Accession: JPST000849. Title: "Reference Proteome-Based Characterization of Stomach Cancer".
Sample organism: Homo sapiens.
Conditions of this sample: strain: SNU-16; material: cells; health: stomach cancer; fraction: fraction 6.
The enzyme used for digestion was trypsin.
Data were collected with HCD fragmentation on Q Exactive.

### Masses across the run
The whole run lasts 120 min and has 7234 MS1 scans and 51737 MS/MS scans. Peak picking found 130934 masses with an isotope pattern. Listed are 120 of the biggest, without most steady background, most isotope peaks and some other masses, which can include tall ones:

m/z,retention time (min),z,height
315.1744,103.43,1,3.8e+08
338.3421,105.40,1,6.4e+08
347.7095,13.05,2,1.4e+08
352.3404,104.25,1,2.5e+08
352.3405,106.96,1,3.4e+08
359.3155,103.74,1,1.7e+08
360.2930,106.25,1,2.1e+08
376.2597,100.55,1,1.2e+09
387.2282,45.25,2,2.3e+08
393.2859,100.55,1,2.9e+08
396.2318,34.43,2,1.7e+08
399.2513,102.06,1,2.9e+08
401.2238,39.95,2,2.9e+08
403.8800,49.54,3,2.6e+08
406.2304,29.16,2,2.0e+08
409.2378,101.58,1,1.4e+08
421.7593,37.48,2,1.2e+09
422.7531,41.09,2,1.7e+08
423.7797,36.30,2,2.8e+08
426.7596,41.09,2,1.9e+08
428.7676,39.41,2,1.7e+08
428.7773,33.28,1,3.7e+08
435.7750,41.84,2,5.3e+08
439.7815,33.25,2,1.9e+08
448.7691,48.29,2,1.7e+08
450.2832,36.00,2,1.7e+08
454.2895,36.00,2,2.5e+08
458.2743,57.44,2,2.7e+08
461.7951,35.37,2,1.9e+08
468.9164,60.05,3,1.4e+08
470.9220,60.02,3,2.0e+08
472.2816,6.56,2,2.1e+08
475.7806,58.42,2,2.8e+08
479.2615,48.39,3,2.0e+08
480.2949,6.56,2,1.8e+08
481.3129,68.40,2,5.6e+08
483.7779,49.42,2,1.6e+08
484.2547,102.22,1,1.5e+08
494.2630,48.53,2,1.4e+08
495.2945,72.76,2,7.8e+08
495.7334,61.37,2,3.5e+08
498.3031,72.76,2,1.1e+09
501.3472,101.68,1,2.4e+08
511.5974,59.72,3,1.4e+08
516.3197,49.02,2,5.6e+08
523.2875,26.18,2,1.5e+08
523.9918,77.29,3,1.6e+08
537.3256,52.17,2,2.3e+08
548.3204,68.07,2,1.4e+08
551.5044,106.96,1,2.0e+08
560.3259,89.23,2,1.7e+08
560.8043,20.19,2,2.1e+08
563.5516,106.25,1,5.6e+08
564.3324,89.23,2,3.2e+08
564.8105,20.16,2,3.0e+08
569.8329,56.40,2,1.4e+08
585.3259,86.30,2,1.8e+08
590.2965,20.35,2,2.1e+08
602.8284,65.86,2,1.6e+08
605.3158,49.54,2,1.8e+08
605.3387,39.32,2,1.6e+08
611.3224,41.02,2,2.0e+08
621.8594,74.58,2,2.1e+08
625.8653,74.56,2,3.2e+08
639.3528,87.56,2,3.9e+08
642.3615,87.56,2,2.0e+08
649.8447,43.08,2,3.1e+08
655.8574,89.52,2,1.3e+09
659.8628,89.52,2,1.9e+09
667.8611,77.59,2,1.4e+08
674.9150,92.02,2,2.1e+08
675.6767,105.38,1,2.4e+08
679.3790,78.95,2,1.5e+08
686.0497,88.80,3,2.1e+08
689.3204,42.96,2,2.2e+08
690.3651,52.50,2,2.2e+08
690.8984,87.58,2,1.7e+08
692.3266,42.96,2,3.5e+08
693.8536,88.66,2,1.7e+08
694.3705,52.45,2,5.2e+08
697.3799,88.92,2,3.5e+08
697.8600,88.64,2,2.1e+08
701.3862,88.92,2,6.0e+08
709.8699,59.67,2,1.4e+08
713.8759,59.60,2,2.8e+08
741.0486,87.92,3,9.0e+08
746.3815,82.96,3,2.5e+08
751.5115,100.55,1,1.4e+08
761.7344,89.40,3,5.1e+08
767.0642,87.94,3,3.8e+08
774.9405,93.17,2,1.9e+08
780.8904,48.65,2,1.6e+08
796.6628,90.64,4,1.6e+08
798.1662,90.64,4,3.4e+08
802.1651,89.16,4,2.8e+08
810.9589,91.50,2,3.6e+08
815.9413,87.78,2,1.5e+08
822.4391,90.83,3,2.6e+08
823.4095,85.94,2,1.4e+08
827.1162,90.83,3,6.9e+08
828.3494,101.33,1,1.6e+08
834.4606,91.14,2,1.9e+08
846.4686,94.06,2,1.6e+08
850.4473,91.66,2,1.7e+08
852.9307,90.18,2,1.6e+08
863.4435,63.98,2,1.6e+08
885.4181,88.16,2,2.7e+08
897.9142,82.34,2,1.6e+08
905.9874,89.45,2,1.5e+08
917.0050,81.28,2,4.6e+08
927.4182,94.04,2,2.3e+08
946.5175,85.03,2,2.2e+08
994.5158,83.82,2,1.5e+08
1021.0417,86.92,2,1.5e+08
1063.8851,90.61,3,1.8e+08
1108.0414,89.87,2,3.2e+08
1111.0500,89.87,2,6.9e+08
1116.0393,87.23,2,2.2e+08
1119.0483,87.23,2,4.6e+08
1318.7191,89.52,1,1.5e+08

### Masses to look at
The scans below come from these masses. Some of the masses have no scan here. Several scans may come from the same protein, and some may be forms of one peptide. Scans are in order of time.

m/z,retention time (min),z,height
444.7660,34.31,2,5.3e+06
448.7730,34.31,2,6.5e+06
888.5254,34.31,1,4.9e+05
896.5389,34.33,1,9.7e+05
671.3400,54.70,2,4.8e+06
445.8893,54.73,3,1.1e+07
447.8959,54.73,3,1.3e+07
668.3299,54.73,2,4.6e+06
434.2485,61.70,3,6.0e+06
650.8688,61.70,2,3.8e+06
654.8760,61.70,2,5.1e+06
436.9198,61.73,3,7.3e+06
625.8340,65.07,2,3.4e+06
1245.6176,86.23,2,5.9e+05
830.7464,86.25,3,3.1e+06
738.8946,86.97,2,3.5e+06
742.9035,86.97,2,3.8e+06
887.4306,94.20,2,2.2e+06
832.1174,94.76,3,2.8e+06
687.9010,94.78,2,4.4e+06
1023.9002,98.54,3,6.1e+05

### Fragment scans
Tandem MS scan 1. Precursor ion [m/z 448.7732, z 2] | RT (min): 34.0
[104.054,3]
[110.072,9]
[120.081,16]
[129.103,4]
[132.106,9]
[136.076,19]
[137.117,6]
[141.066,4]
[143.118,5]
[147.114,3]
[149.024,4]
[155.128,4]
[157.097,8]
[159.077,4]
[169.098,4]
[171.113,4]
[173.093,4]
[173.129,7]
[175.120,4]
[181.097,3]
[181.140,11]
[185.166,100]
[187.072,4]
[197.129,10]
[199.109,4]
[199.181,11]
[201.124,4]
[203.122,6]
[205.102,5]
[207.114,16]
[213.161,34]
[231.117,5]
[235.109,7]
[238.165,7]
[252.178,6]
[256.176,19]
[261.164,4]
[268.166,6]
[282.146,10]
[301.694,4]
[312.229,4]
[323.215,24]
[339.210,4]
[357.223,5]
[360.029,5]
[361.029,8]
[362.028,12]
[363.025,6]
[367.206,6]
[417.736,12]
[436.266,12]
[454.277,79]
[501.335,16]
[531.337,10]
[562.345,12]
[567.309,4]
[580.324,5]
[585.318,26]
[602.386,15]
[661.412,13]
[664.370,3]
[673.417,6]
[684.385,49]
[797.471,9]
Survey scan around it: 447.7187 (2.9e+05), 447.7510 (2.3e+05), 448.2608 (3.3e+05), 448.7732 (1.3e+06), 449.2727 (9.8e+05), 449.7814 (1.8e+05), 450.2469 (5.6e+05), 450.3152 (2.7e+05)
Assignments:
185.166 a2
454.277 y4
684.385 y6
213.161 b2
585.318 y5
256.176 y2
436.266 y4-H2O
797.471 y7
238.165 y2-H2O
203.122 internal-VM-CO
137.117 y1-H2O
231.117 internal-VM
357.223 y3
155.128 y1
567.309 y5-H2O
339.210 y3-H2O
171.113 internal-PT-CO
312.229 b3
199.109 internal-PT
104.054 Imm-M
181.097 internal-PT-H2O
First choice: VIVMPTTK(+8)
Estimated probability: 0.99
Not ruled out: n/a
Source protein: Isoleucine--tRNA ligase, mitochondrial (IARS2, Q9NSE4)

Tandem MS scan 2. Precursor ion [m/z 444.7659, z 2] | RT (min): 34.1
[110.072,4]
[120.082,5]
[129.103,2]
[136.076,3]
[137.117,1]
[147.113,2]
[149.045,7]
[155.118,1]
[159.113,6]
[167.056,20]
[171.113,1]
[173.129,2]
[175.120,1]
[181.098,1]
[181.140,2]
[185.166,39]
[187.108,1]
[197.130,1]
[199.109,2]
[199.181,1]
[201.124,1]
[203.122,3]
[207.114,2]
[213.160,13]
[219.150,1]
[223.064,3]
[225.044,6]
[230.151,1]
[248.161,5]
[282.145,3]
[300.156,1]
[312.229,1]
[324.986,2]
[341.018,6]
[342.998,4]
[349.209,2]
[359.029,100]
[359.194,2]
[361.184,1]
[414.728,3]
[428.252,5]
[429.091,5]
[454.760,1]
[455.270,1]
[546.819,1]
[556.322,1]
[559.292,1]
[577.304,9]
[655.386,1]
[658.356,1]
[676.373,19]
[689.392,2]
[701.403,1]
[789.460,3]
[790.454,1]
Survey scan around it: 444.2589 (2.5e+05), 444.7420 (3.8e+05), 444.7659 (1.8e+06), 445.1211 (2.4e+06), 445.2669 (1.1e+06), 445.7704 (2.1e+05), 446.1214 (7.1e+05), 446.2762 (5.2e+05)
Compared with scan 1, this peptide measures about 8.01 Da lighter. Shared peaks include scan 1's b2 and b3. Shifted by that mass: that scan's y1 to 147.113, y2 to 248.161, y3 to 349.209, y5 to 577.304, y6 to 676.373.
Assignments:
185.166 a2
676.373 y6
213.160 b2
577.304 y5
248.161 y2
428.252 y4-H2O
282.145 internal-PTT-H2O
789.460 y7
129.103 y1-H2O
349.209 y3
147.113 y1
230.151 y2-H2O
559.292 y5-H2O
312.229 b3
300.156 internal-PTT
658.356 y6-H2O
First choice: VIVMPTTK
Estimated probability: 0.99
Not ruled out: n/a
Source protein: Isoleucine--tRNA ligase, mitochondrial (IARS2, Q9NSE4)

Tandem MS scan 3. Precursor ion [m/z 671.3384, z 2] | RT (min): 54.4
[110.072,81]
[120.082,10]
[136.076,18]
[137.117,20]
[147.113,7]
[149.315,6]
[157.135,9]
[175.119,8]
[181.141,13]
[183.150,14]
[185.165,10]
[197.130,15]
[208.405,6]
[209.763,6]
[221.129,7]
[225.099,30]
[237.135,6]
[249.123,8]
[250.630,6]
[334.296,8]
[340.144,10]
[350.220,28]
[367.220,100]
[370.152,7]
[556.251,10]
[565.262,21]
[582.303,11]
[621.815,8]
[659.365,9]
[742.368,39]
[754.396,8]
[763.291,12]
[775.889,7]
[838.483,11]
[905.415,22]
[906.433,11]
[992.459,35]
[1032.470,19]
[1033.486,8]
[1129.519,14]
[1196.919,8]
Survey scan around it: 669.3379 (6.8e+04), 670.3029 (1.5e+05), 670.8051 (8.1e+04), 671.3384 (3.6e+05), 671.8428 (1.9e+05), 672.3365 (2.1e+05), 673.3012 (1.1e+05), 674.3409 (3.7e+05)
Assignments:
367.220 y2
110.072 Imm-H
742.368 y5
992.459 y7
225.099 internal-HS
350.220 b3
565.262 y8^2
136.076 Imm-Y
1129.519 y8
181.141 y1
582.303 b5-H2O
185.165 a2
237.135 internal-VH
First choice: LVHSYPYDWR(+6)
Estimated probability: 0.99
Not ruled out: n/a
Source protein: Isoleucine--tRNA ligase, mitochondrial (IARS2, Q9NSE4)

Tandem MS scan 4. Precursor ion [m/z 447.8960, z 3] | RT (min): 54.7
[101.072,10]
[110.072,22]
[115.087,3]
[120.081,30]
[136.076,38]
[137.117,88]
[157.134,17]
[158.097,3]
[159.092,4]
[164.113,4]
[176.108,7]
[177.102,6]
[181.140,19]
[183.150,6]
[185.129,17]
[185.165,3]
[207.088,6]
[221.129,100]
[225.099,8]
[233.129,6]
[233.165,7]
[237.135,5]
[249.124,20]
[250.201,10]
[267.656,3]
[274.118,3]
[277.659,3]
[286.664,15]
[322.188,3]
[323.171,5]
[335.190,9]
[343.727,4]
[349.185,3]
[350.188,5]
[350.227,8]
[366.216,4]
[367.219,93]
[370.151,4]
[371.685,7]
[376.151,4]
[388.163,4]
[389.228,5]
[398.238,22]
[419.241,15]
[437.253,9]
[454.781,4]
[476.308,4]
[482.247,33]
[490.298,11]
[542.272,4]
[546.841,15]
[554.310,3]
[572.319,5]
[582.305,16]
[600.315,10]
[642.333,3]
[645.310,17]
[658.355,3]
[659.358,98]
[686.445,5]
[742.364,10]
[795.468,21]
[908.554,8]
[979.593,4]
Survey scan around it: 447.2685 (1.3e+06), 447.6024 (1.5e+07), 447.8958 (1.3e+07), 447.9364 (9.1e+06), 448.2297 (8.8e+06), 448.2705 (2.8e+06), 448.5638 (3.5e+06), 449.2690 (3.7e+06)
Same neutral mass as scan 3, in a different charge state and at about the same time. Shared peaks include scan 3's y1, y2 and y5.
Assignments:
367.219 y2
136.076 Imm-Y
482.247 y3
110.072 Imm-H
181.140 y1
645.310 y4
582.305 b5-H2O
419.241 b4-H2O
600.315 b5
742.364 y5
437.253 b4
371.685 y5^2
572.319 a5
376.151 internal-PYD
159.092 Imm-W
164.113 y1-NH3
388.163 internal-HSY
370.151 internal-HSY-H2O
349.185 b6^2
185.165 a2
First choice: LVHSYPYDWR(+6)
Estimated probability: 0.99
Not ruled out: n/a
Source protein: Isoleucine--tRNA ligase, mitochondrial (IARS2, Q9NSE4)

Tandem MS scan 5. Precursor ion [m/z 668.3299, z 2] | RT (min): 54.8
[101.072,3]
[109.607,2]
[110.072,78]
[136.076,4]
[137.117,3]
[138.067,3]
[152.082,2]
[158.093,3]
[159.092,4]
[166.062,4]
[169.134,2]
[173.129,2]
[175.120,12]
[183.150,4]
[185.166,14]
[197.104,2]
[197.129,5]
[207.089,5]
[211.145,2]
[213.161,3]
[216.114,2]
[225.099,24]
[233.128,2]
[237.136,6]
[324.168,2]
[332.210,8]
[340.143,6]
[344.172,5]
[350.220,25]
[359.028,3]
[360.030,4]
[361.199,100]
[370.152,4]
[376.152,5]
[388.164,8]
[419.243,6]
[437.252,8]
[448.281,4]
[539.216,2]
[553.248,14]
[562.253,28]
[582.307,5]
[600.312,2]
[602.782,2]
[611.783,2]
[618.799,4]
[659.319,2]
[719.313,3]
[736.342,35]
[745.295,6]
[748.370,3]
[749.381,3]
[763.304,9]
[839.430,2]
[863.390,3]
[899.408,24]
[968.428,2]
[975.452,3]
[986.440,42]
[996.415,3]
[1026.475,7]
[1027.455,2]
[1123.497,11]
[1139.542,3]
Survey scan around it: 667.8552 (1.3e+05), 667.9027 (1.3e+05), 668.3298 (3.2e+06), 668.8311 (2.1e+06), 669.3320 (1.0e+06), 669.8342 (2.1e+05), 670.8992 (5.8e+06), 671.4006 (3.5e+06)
Relative to scan 3, the neutral mass is about 6.02 Da lighter. The peaks in common include scan 3's b3. Moved by the same mass: that scan's y1 to 175.120, y2 to 361.199, y5 to 736.342, y7 to 986.440, y8 to 1123.497.
Assignments:
361.199 y2
110.072 Imm-H
986.440 y7
736.342 y5
562.253 y8^2
350.220 b3
899.408 y6
225.099 internal-HS
553.248 y8-H2O^2
185.166 a2
175.120 y1
1123.497 y8
332.210 b3-H2O
437.252 b4
388.164 internal-HSY
237.136 internal-VH
419.243 b4-H2O
376.152 internal-PYD
344.172 y2-NH3
582.307 b5-H2O
207.089 internal-HS-H2O
136.076 Imm-Y
159.092 Imm-W
370.152 internal-HSY-H2O
719.313 y5-NH3
213.161 b2
158.093 y1-NH3
975.452 b8
324.168 internal-VHS
968.428 y7-H2O
197.104 internal-HS-CO
611.783 y9^2
600.312 b5
539.216 internal-YPYD
659.319 prec-H2O^2
602.782 y9-H2O^2
First choice: LVHSYPYDWR
Estimated probability: 0.99
Not ruled out: n/a
Source protein: Isoleucine--tRNA ligase, mitochondrial (IARS2, Q9NSE4)

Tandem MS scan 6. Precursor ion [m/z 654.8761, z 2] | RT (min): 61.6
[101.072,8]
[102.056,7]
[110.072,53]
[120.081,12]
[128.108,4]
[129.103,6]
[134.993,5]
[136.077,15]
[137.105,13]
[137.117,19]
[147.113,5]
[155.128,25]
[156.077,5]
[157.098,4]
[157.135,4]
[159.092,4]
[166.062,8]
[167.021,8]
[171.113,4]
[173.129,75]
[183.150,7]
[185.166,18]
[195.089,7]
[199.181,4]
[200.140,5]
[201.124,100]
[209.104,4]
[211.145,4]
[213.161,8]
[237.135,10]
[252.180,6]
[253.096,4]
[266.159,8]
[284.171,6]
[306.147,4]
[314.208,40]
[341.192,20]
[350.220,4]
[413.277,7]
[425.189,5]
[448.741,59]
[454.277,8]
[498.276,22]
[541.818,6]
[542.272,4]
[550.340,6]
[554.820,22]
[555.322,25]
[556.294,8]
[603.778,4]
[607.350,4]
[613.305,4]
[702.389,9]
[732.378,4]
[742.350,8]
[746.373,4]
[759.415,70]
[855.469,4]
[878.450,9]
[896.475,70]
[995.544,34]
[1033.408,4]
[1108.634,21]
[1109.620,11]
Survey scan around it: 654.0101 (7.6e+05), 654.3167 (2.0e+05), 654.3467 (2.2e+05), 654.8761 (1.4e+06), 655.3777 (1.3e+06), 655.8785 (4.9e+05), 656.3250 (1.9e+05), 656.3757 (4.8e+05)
Assignments:
201.124 b2
173.129 a2
759.415 y7
896.475 y8
448.741 y8^2
110.072 Imm-H
314.208 b3
995.544 y9
155.128 y1
555.322 y5
498.276 y9^2
554.820 y10^2
1108.634 y10
341.192 y3
137.117 y1-H2O
185.166 internal-VI-CO
120.081 Imm-F
237.135 internal-VH
702.389 y6
266.159 y2-H2O
454.277 y4
213.161 internal-VI
413.277 b4
102.056 Imm-E
195.089 internal-HG
550.340 b5
284.171 y2
607.350 b6
350.220 internal-IVH
171.113 internal-LG
855.469 b8
306.147 internal-GFT
First choice: TVIVHGFTLGEK(+8)
Estimated probability: 0.99
Not ruled out: n/a
Source protein: Isoleucine--tRNA ligase, mitochondrial (IARS2, Q9NSE4)

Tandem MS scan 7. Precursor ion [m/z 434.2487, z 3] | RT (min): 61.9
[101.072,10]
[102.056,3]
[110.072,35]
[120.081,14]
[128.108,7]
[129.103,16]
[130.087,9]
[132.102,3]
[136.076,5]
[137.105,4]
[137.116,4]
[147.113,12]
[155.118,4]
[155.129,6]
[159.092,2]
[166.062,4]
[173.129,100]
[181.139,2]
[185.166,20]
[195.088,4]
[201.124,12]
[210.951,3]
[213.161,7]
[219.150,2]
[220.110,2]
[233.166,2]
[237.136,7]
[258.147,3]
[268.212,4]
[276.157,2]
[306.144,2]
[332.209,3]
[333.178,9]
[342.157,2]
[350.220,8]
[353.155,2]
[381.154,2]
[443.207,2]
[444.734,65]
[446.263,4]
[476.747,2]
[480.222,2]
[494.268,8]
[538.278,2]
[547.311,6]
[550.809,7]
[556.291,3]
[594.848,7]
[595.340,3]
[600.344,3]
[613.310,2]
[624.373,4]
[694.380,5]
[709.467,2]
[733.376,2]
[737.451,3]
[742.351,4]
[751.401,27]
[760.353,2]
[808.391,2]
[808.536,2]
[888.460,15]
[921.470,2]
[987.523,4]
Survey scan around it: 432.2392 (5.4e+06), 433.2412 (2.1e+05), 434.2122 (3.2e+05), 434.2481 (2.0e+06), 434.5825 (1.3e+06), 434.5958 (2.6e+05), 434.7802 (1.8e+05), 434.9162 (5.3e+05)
Relative to scan 6, this peptide measures about 8.01 Da lighter. Recurring here: that scan's b2. Shifted by that mass: scan 6's y1 to 147.113, y2 to 276.157, y3 to 333.178, y4 to 446.263, y5 to 547.311.
Assignments:
173.129 a2
444.734 y8^2
110.072 Imm-H
751.401 y7
185.166 internal-VI-CO
129.103 y1-H2O
888.460 y8
120.081 Imm-F
147.113 y1
201.124 b2
333.178 y3
130.087 y1-NH3
350.220 internal-IVH
494.268 y9^2
550.809 y10^2
237.136 internal-VH
213.161 internal-VI
547.311 y5
694.380 y6
195.088 internal-HG
987.523 y9
446.263 y4
102.056 Imm-E
600.344 y11^2
258.147 y2-H2O
306.144 internal-GFT
443.207 internal-HGFT
276.157 y2
342.157 internal-HGF
First choice: TVIVHGFTLGEK
Estimated probability: 0.99
Not ruled out: n/a
Source protein: Isoleucine--tRNA ligase, mitochondrial (IARS2, Q9NSE4)

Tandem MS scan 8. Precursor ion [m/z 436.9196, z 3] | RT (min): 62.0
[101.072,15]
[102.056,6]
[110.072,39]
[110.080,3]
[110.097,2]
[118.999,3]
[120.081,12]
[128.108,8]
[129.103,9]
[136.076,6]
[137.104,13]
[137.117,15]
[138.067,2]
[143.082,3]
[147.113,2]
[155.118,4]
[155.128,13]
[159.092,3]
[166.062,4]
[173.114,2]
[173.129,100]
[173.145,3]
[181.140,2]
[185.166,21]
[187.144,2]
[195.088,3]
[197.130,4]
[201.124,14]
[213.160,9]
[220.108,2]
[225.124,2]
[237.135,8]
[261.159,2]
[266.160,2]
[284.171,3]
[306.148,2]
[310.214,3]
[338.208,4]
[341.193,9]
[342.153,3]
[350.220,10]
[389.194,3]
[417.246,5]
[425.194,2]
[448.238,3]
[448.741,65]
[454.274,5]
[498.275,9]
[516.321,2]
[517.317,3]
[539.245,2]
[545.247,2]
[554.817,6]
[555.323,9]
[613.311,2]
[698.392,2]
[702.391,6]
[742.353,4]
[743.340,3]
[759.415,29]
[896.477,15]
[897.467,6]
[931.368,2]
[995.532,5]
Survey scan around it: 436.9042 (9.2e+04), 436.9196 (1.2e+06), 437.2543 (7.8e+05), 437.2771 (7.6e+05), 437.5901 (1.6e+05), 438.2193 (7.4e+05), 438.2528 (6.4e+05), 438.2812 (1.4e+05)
Same neutral mass as scan 6, in a different charge state and at about the same time. Recurring here: scan 6's y5, y6, y7, y8, y8^2, y9, y9^2 and y10^2.
Assignments:
173.129 a2
448.741 y8^2
110.072 Imm-H
759.415 y7
185.166 internal-VI-CO
896.477 y8
137.117 y1-H2O
201.124 b2
155.128 y1
120.081 Imm-F
350.220 internal-IVH
341.193 y3
555.323 y5
498.275 y9^2
213.160 internal-VI
237.135 internal-VH
554.817 y10^2
702.391 y6
102.056 Imm-E
995.532 y9
454.274 y4
195.088 internal-HG
284.171 y2
266.160 y2-H2O
306.148 internal-GFT
First choice: TVIVHGFTLGEK(+8)
Estimated probability: 0.99
Not ruled out: n/a
Source protein: Isoleucine--tRNA ligase, mitochondrial (IARS2, Q9NSE4)

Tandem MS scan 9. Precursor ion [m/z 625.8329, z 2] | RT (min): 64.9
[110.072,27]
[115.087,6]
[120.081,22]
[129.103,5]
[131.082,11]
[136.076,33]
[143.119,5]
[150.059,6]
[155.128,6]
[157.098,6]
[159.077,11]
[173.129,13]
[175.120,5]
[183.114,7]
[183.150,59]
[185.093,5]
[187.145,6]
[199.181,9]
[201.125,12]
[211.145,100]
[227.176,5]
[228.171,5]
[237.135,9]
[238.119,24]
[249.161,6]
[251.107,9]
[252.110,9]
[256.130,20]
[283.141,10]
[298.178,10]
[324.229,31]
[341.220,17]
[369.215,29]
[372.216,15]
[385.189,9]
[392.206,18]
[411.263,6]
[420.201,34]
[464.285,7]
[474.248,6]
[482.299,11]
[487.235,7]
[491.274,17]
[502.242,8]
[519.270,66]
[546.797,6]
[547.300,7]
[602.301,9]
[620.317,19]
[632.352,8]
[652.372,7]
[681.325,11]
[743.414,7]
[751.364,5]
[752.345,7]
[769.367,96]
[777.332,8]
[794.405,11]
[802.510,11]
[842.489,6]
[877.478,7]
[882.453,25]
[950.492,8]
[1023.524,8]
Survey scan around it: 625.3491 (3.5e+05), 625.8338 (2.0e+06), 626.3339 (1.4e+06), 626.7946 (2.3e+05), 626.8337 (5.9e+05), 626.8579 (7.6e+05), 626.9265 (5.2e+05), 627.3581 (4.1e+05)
Assignments:
769.367 y7
519.270 internal-PANHV
420.201 internal-PANH
324.229 internal-PLL
369.215 b4
110.072 Imm-H
882.453 y8
238.119 b3-H2O
256.130 b3
620.317 internal-PANHVT
341.220 a4
482.299 b5
159.077 b2
131.082 a2
298.178 internal-SPL
283.141 internal-PAN
385.189 y7^2
251.107 y2
487.235 y4
752.345 y7-NH3
464.285 b5-H2O
547.300 y10^2 iso1
411.263 internal-SPLL
546.797 y10^2
150.059 y1
751.364 y7-H2O
First choice: ASPLLPANHVTM
Estimated probability: 0.99
Not ruled out: n/a
Source protein: Isoleucine--tRNA ligase, mitochondrial (IARS2, Q9NSE4)

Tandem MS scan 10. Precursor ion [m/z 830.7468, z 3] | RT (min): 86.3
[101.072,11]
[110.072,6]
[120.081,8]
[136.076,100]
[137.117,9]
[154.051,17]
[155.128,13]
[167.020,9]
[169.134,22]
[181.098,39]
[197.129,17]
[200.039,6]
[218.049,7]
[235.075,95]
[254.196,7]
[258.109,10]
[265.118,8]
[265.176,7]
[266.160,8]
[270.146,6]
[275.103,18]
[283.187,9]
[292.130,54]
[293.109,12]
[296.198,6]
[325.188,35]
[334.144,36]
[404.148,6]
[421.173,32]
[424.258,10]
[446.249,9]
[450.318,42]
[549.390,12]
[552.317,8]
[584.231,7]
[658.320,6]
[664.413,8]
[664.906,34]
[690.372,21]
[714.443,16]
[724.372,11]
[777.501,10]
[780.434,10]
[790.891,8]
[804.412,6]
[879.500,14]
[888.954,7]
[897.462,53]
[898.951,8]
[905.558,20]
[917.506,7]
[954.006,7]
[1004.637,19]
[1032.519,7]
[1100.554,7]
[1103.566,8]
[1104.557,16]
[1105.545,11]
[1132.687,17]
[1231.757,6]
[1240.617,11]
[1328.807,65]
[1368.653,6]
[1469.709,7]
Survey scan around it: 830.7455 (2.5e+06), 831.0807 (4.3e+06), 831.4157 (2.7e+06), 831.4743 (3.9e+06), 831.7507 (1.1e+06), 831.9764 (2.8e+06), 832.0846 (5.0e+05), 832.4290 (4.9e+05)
Assignments:
136.076 Imm-Y
292.130 b2
897.462 y16^2
325.188 internal-PVQ
421.173 b3
690.372 y5
275.103 b2-NH3
1104.557 b9-H2O
155.128 y1
1240.617 y10
101.072 Imm-Q
446.249 y3
283.187 y2
137.117 y1-H2O
1103.566 y9
120.081 Imm-F
266.160 y2-NH3
790.891 y14-NH3^2
1469.709 y13
1032.519 y8
954.006 y17^2
917.506 y7
584.231 b4
888.954 y16-NH3^2
265.176 y2-H2O
404.148 b3-NH3
804.412 y6
110.072 Imm-H
1368.653 y12
First choice: YQEYIPVQTGAHADLNPFYQK(+8)
Estimated probability: 0.99
Not ruled out: n/a
Source protein: ATP-dependent RNA helicase DHX29 (DHX29, Q7Z478)

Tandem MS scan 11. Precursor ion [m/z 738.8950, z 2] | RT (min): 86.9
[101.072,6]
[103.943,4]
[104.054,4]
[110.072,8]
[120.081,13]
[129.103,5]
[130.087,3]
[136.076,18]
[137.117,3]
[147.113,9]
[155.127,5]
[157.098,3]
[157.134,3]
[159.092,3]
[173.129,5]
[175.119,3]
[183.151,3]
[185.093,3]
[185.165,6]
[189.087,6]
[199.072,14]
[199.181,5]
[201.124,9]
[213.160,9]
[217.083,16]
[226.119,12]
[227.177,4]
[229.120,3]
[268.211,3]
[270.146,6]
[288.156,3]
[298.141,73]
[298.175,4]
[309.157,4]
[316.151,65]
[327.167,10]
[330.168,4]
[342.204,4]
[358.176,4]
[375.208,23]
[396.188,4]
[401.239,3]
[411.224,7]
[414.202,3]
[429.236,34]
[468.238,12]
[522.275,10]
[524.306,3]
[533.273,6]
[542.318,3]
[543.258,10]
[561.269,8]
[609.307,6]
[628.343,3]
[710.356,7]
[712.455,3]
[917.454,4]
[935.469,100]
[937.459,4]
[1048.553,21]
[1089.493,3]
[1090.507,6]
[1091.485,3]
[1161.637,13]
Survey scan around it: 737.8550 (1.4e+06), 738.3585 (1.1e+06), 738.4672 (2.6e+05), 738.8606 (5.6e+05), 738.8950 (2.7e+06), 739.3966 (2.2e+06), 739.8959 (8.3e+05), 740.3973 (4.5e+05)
Assignments:
935.469 y8
298.141 b3-H2O
316.151 b3
429.236 b4
375.208 y3
1048.553 y9
217.083 b2
199.072 b2-H2O
120.081 Imm-F
1161.637 y10
226.119 internal-PQ
468.238 y8^2
327.167 internal-PQT
522.275 y4
201.124 internal-TV
213.160 internal-VL
147.113 y1
561.269 internal-PQTSF
710.356 y6
411.224 b4-H2O
609.307 y5
189.087 a2
185.165 internal-VL-CO
101.072 Imm-Q
199.181 internal-LL-CO
173.129 internal-TV-CO
129.103 y1-H2O
309.157 internal-PQT-H2O
917.454 y8-H2O
227.177 internal-LL
104.054 Imm-M
542.318 b5
288.156 a3
524.306 b5-H2O
414.202 internal-PQTS
401.239 a4
130.087 y1-NH3
First choice: DTVLLPQTSFPMK
Estimated probability: 0.99
Not ruled out: n/a
Source protein: Isoleucine--tRNA ligase, mitochondrial (IARS2, Q9NSE4)

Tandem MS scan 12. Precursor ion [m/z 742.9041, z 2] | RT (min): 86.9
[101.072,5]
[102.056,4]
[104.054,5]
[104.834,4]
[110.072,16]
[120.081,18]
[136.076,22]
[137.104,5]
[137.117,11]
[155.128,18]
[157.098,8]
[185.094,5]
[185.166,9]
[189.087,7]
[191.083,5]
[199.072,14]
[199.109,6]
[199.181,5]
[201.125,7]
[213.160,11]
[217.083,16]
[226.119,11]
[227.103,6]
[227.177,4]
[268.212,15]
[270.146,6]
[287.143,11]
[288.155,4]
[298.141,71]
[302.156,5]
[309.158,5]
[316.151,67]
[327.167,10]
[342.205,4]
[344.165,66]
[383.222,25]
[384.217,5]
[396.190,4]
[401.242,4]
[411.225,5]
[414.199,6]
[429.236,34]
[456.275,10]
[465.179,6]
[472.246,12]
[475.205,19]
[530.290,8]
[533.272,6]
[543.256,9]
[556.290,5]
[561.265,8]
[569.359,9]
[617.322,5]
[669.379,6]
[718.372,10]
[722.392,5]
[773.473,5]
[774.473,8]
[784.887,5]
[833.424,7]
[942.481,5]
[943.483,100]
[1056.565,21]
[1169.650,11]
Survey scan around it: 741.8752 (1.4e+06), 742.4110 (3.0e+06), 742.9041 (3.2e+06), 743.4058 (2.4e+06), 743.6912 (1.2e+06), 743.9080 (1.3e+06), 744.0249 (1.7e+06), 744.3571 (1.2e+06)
Compared with scan 11, the neutral mass is about 8.02 Da heavier. The peaks in common include scan 11's b2, b3 and b4. Moved by the same mass: that scan's y1 to 155.128, y3 to 383.222, y4 to 530.290, y5 to 617.322, y6 to 718.372.
Assignments:
943.483 y8
298.141 b3-H2O
316.151 b3
429.236 b4
383.222 y3
1056.565 y9
120.081 Imm-F
155.128 y1
217.083 b2
199.072 b2-H2O
472.246 y8^2
226.119 internal-PQ
213.160 internal-VL
137.117 y1-H2O
1169.650 y10
327.167 internal-PQT
718.372 y6
185.166 internal-VL-CO
561.265 internal-PQTSF
530.290 y4
189.087 a2
201.125 internal-TV
414.199 internal-PQTS
101.072 Imm-Q
199.181 internal-LL-CO
411.225 b4-H2O
617.322 y5
309.158 internal-PQT-H2O
104.054 Imm-M
401.242 a4
227.177 internal-LL
288.155 a3
First choice: DTVLLPQTSFPMK(+8)
Estimated probability: 0.99
Not ruled out: n/a
Source protein: Isoleucine--tRNA ligase, mitochondrial (IARS2, Q9NSE4)

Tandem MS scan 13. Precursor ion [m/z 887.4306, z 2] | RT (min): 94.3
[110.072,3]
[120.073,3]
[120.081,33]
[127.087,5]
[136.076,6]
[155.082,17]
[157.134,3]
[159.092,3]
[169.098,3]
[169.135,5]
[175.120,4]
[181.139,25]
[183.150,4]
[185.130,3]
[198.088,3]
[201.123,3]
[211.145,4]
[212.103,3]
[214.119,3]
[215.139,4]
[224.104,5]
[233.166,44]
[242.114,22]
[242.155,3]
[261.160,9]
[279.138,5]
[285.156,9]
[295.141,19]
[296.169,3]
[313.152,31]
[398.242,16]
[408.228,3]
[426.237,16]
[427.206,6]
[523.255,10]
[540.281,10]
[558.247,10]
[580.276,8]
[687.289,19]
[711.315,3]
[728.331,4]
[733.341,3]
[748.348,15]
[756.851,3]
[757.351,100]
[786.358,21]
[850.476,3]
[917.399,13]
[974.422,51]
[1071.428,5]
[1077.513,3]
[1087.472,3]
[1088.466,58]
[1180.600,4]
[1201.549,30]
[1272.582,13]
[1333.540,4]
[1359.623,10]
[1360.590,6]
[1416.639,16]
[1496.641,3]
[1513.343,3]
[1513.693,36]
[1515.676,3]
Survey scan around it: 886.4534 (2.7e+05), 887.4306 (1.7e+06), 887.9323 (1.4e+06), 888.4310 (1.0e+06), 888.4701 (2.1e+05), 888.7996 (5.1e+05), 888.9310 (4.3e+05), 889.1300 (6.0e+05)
Assignments:
757.351 y14^2
1088.466 y9
974.422 y8
233.166 a2
1513.693 y14
120.081 Imm-F
313.152 internal-PGSA
1201.549 y10
181.139 y1
242.114 internal-PGS
786.358 y6
687.289 y5
155.082 internal-PG
426.237 internal-PGSAL
1416.639 y13
748.348 y14-H2O^2
917.399 y7
1272.582 y11
558.247 y4
1359.623 y12
540.281 internal-PGSALN
261.160 b2
285.156 internal-LNG
427.206 y3
127.087 internal-PG-CO
224.104 internal-PGS-H2O
279.138 y2-NH3
1071.428 y9-NH3
211.145 internal-IP
183.150 internal-IP-CO
157.134 internal-AL-CO
296.169 y2
185.130 internal-AL
First choice: FIPGSALNGMVEMMDR(+6)
Estimated probability: 0.99
Not ruled out: n/a
Source protein: Isoleucine--tRNA ligase, mitochondrial (IARS2, Q9NSE4)

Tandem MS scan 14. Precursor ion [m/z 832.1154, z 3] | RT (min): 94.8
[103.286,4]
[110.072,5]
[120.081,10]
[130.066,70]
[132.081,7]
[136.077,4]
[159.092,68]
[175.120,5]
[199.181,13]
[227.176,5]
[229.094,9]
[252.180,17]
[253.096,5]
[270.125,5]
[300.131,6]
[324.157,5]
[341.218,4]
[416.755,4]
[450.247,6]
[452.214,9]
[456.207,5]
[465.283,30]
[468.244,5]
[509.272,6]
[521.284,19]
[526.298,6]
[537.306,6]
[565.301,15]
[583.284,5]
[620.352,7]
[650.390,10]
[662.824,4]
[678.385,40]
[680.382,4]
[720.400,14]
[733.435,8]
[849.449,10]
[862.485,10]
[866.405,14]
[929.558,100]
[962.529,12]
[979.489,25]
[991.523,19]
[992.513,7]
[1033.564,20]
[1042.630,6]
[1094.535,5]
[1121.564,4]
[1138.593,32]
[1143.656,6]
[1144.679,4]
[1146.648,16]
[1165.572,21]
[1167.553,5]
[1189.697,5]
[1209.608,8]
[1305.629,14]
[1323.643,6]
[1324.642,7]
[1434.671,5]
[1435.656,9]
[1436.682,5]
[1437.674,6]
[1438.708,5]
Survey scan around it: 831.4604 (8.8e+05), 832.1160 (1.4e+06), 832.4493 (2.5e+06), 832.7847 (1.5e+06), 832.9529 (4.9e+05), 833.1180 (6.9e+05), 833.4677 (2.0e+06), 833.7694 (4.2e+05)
Assignments:
929.558 y8
159.092 Imm-W
678.385 internal-PPEQLL
465.283 y8^2
979.489 b9
1165.572 b10
252.180 y2
565.301 internal-PPEQL
866.405 b8
452.214 internal-PPEQ
1435.656 b12-NH3
1042.630 y9
110.072 Imm-H
583.284 b10^2
468.244 internal-PEQL
324.157 b6-NH3^2
1434.671 b12-H2O
416.755 y7^2
First choice: LVEQHGSDIWWTLPPEQLLPK(+8)
Estimated probability: 0.90
Not ruled out: n/a
Source protein: Isoleucine--tRNA ligase, mitochondrial (IARS2, Q9NSE4)

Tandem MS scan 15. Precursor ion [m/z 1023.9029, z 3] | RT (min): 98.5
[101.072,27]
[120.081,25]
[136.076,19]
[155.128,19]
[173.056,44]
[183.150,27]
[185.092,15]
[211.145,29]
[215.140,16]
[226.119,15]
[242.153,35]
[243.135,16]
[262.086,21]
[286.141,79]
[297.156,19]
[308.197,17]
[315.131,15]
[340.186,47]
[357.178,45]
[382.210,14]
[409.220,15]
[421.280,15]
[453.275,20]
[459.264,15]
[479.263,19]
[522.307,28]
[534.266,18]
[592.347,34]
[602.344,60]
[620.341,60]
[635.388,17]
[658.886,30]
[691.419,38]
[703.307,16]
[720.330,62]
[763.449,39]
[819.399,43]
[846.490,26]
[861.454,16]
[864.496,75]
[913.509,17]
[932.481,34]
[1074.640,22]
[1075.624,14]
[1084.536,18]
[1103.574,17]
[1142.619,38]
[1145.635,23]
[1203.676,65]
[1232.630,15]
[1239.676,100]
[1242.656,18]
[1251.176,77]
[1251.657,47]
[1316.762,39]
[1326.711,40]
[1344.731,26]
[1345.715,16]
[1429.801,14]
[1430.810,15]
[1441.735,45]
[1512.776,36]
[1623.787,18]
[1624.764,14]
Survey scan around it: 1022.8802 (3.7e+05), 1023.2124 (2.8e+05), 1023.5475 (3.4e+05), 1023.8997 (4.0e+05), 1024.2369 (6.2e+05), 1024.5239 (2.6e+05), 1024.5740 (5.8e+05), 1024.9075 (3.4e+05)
Assignments:
1239.676 y11
286.141 internal-VGE
864.496 b8
1203.676 b11
720.330 y6
602.344 b11^2
620.341 y11^2
340.186 internal-PIE
1441.735 y13
819.399 y7
1326.711 y12
763.449 b7
1316.762 b12
1142.619 y10
1512.776 y14
932.481 y8
658.886 b12^2
211.145 internal-PI
522.307 b5
101.072 Imm-Q
183.150 internal-PI-CO
846.490 b8-H2O
1074.640 b10
453.275 internal-PIEI
136.076 Imm-Y
155.128 y1
534.266 y4
1623.787 y15-NH3
308.197 internal-PPI
635.388 b6
243.135 internal-IE
215.140 internal-IE-CO
703.307 y6-NH3
315.131 internal-QAD
409.220 b4
421.280 internal-PPII
185.092 internal-SP
First choice: ALSHILQTPIEIIQADSPPIIVGEEYSK(+8)
Estimated probability: 0.90
Not ruled out: n/a
Source protein: Deubiquitinase OTUD6B (OTUD6B, Q8N6M0)

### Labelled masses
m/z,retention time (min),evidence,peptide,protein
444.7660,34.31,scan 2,VIVMPTTK,IARS2
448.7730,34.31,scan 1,VIVMPTTK(+8),IARS2
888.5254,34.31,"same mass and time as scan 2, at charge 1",VIVMPTTK,IARS2
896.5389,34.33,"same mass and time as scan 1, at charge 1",VIVMPTTK(+8),IARS2
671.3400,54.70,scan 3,LVHSYPYDWR(+6),IARS2
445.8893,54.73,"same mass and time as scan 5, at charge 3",LVHSYPYDWR,IARS2
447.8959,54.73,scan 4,LVHSYPYDWR(+6),IARS2
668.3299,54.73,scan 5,LVHSYPYDWR,IARS2
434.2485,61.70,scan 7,TVIVHGFTLGEK,IARS2
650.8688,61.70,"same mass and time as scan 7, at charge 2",TVIVHGFTLGEK,IARS2
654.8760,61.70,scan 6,TVIVHGFTLGEK(+8),IARS2
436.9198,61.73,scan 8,TVIVHGFTLGEK(+8),IARS2
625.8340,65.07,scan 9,ASPLLPANHVTM,IARS2
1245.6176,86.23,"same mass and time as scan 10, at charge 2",YQEYIPVQTGAHADLNPFYQK(+8),DHX29
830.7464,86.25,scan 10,YQEYIPVQTGAHADLNPFYQK(+8),DHX29
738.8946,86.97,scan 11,DTVLLPQTSFPMK,IARS2
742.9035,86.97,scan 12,DTVLLPQTSFPMK(+8),IARS2
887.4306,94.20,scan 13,FIPGSALNGMVEMMDR(+6),IARS2
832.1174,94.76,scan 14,LVEQHGSDIWWTLPPEQLLPK(+8),IARS2
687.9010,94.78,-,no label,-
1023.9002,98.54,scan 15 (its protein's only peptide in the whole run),ALSHILQTPIEIIQADSPPIIVGEEYSK(+8),OTUD6B (rests on one peptide)

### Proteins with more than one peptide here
- Scans 1, 2, 3, 4, 5, 6, 7, 8, 9, 11, 12, 13 and 14: 7 peptides of Isoleucine--tRNA ligase, mitochondrial (IARS2, Q9NSE4). These scans cover residues 62-74, 373-384, 459-468, 501-516, 556-576, 650-661 and 977-984 of its 1012 residues.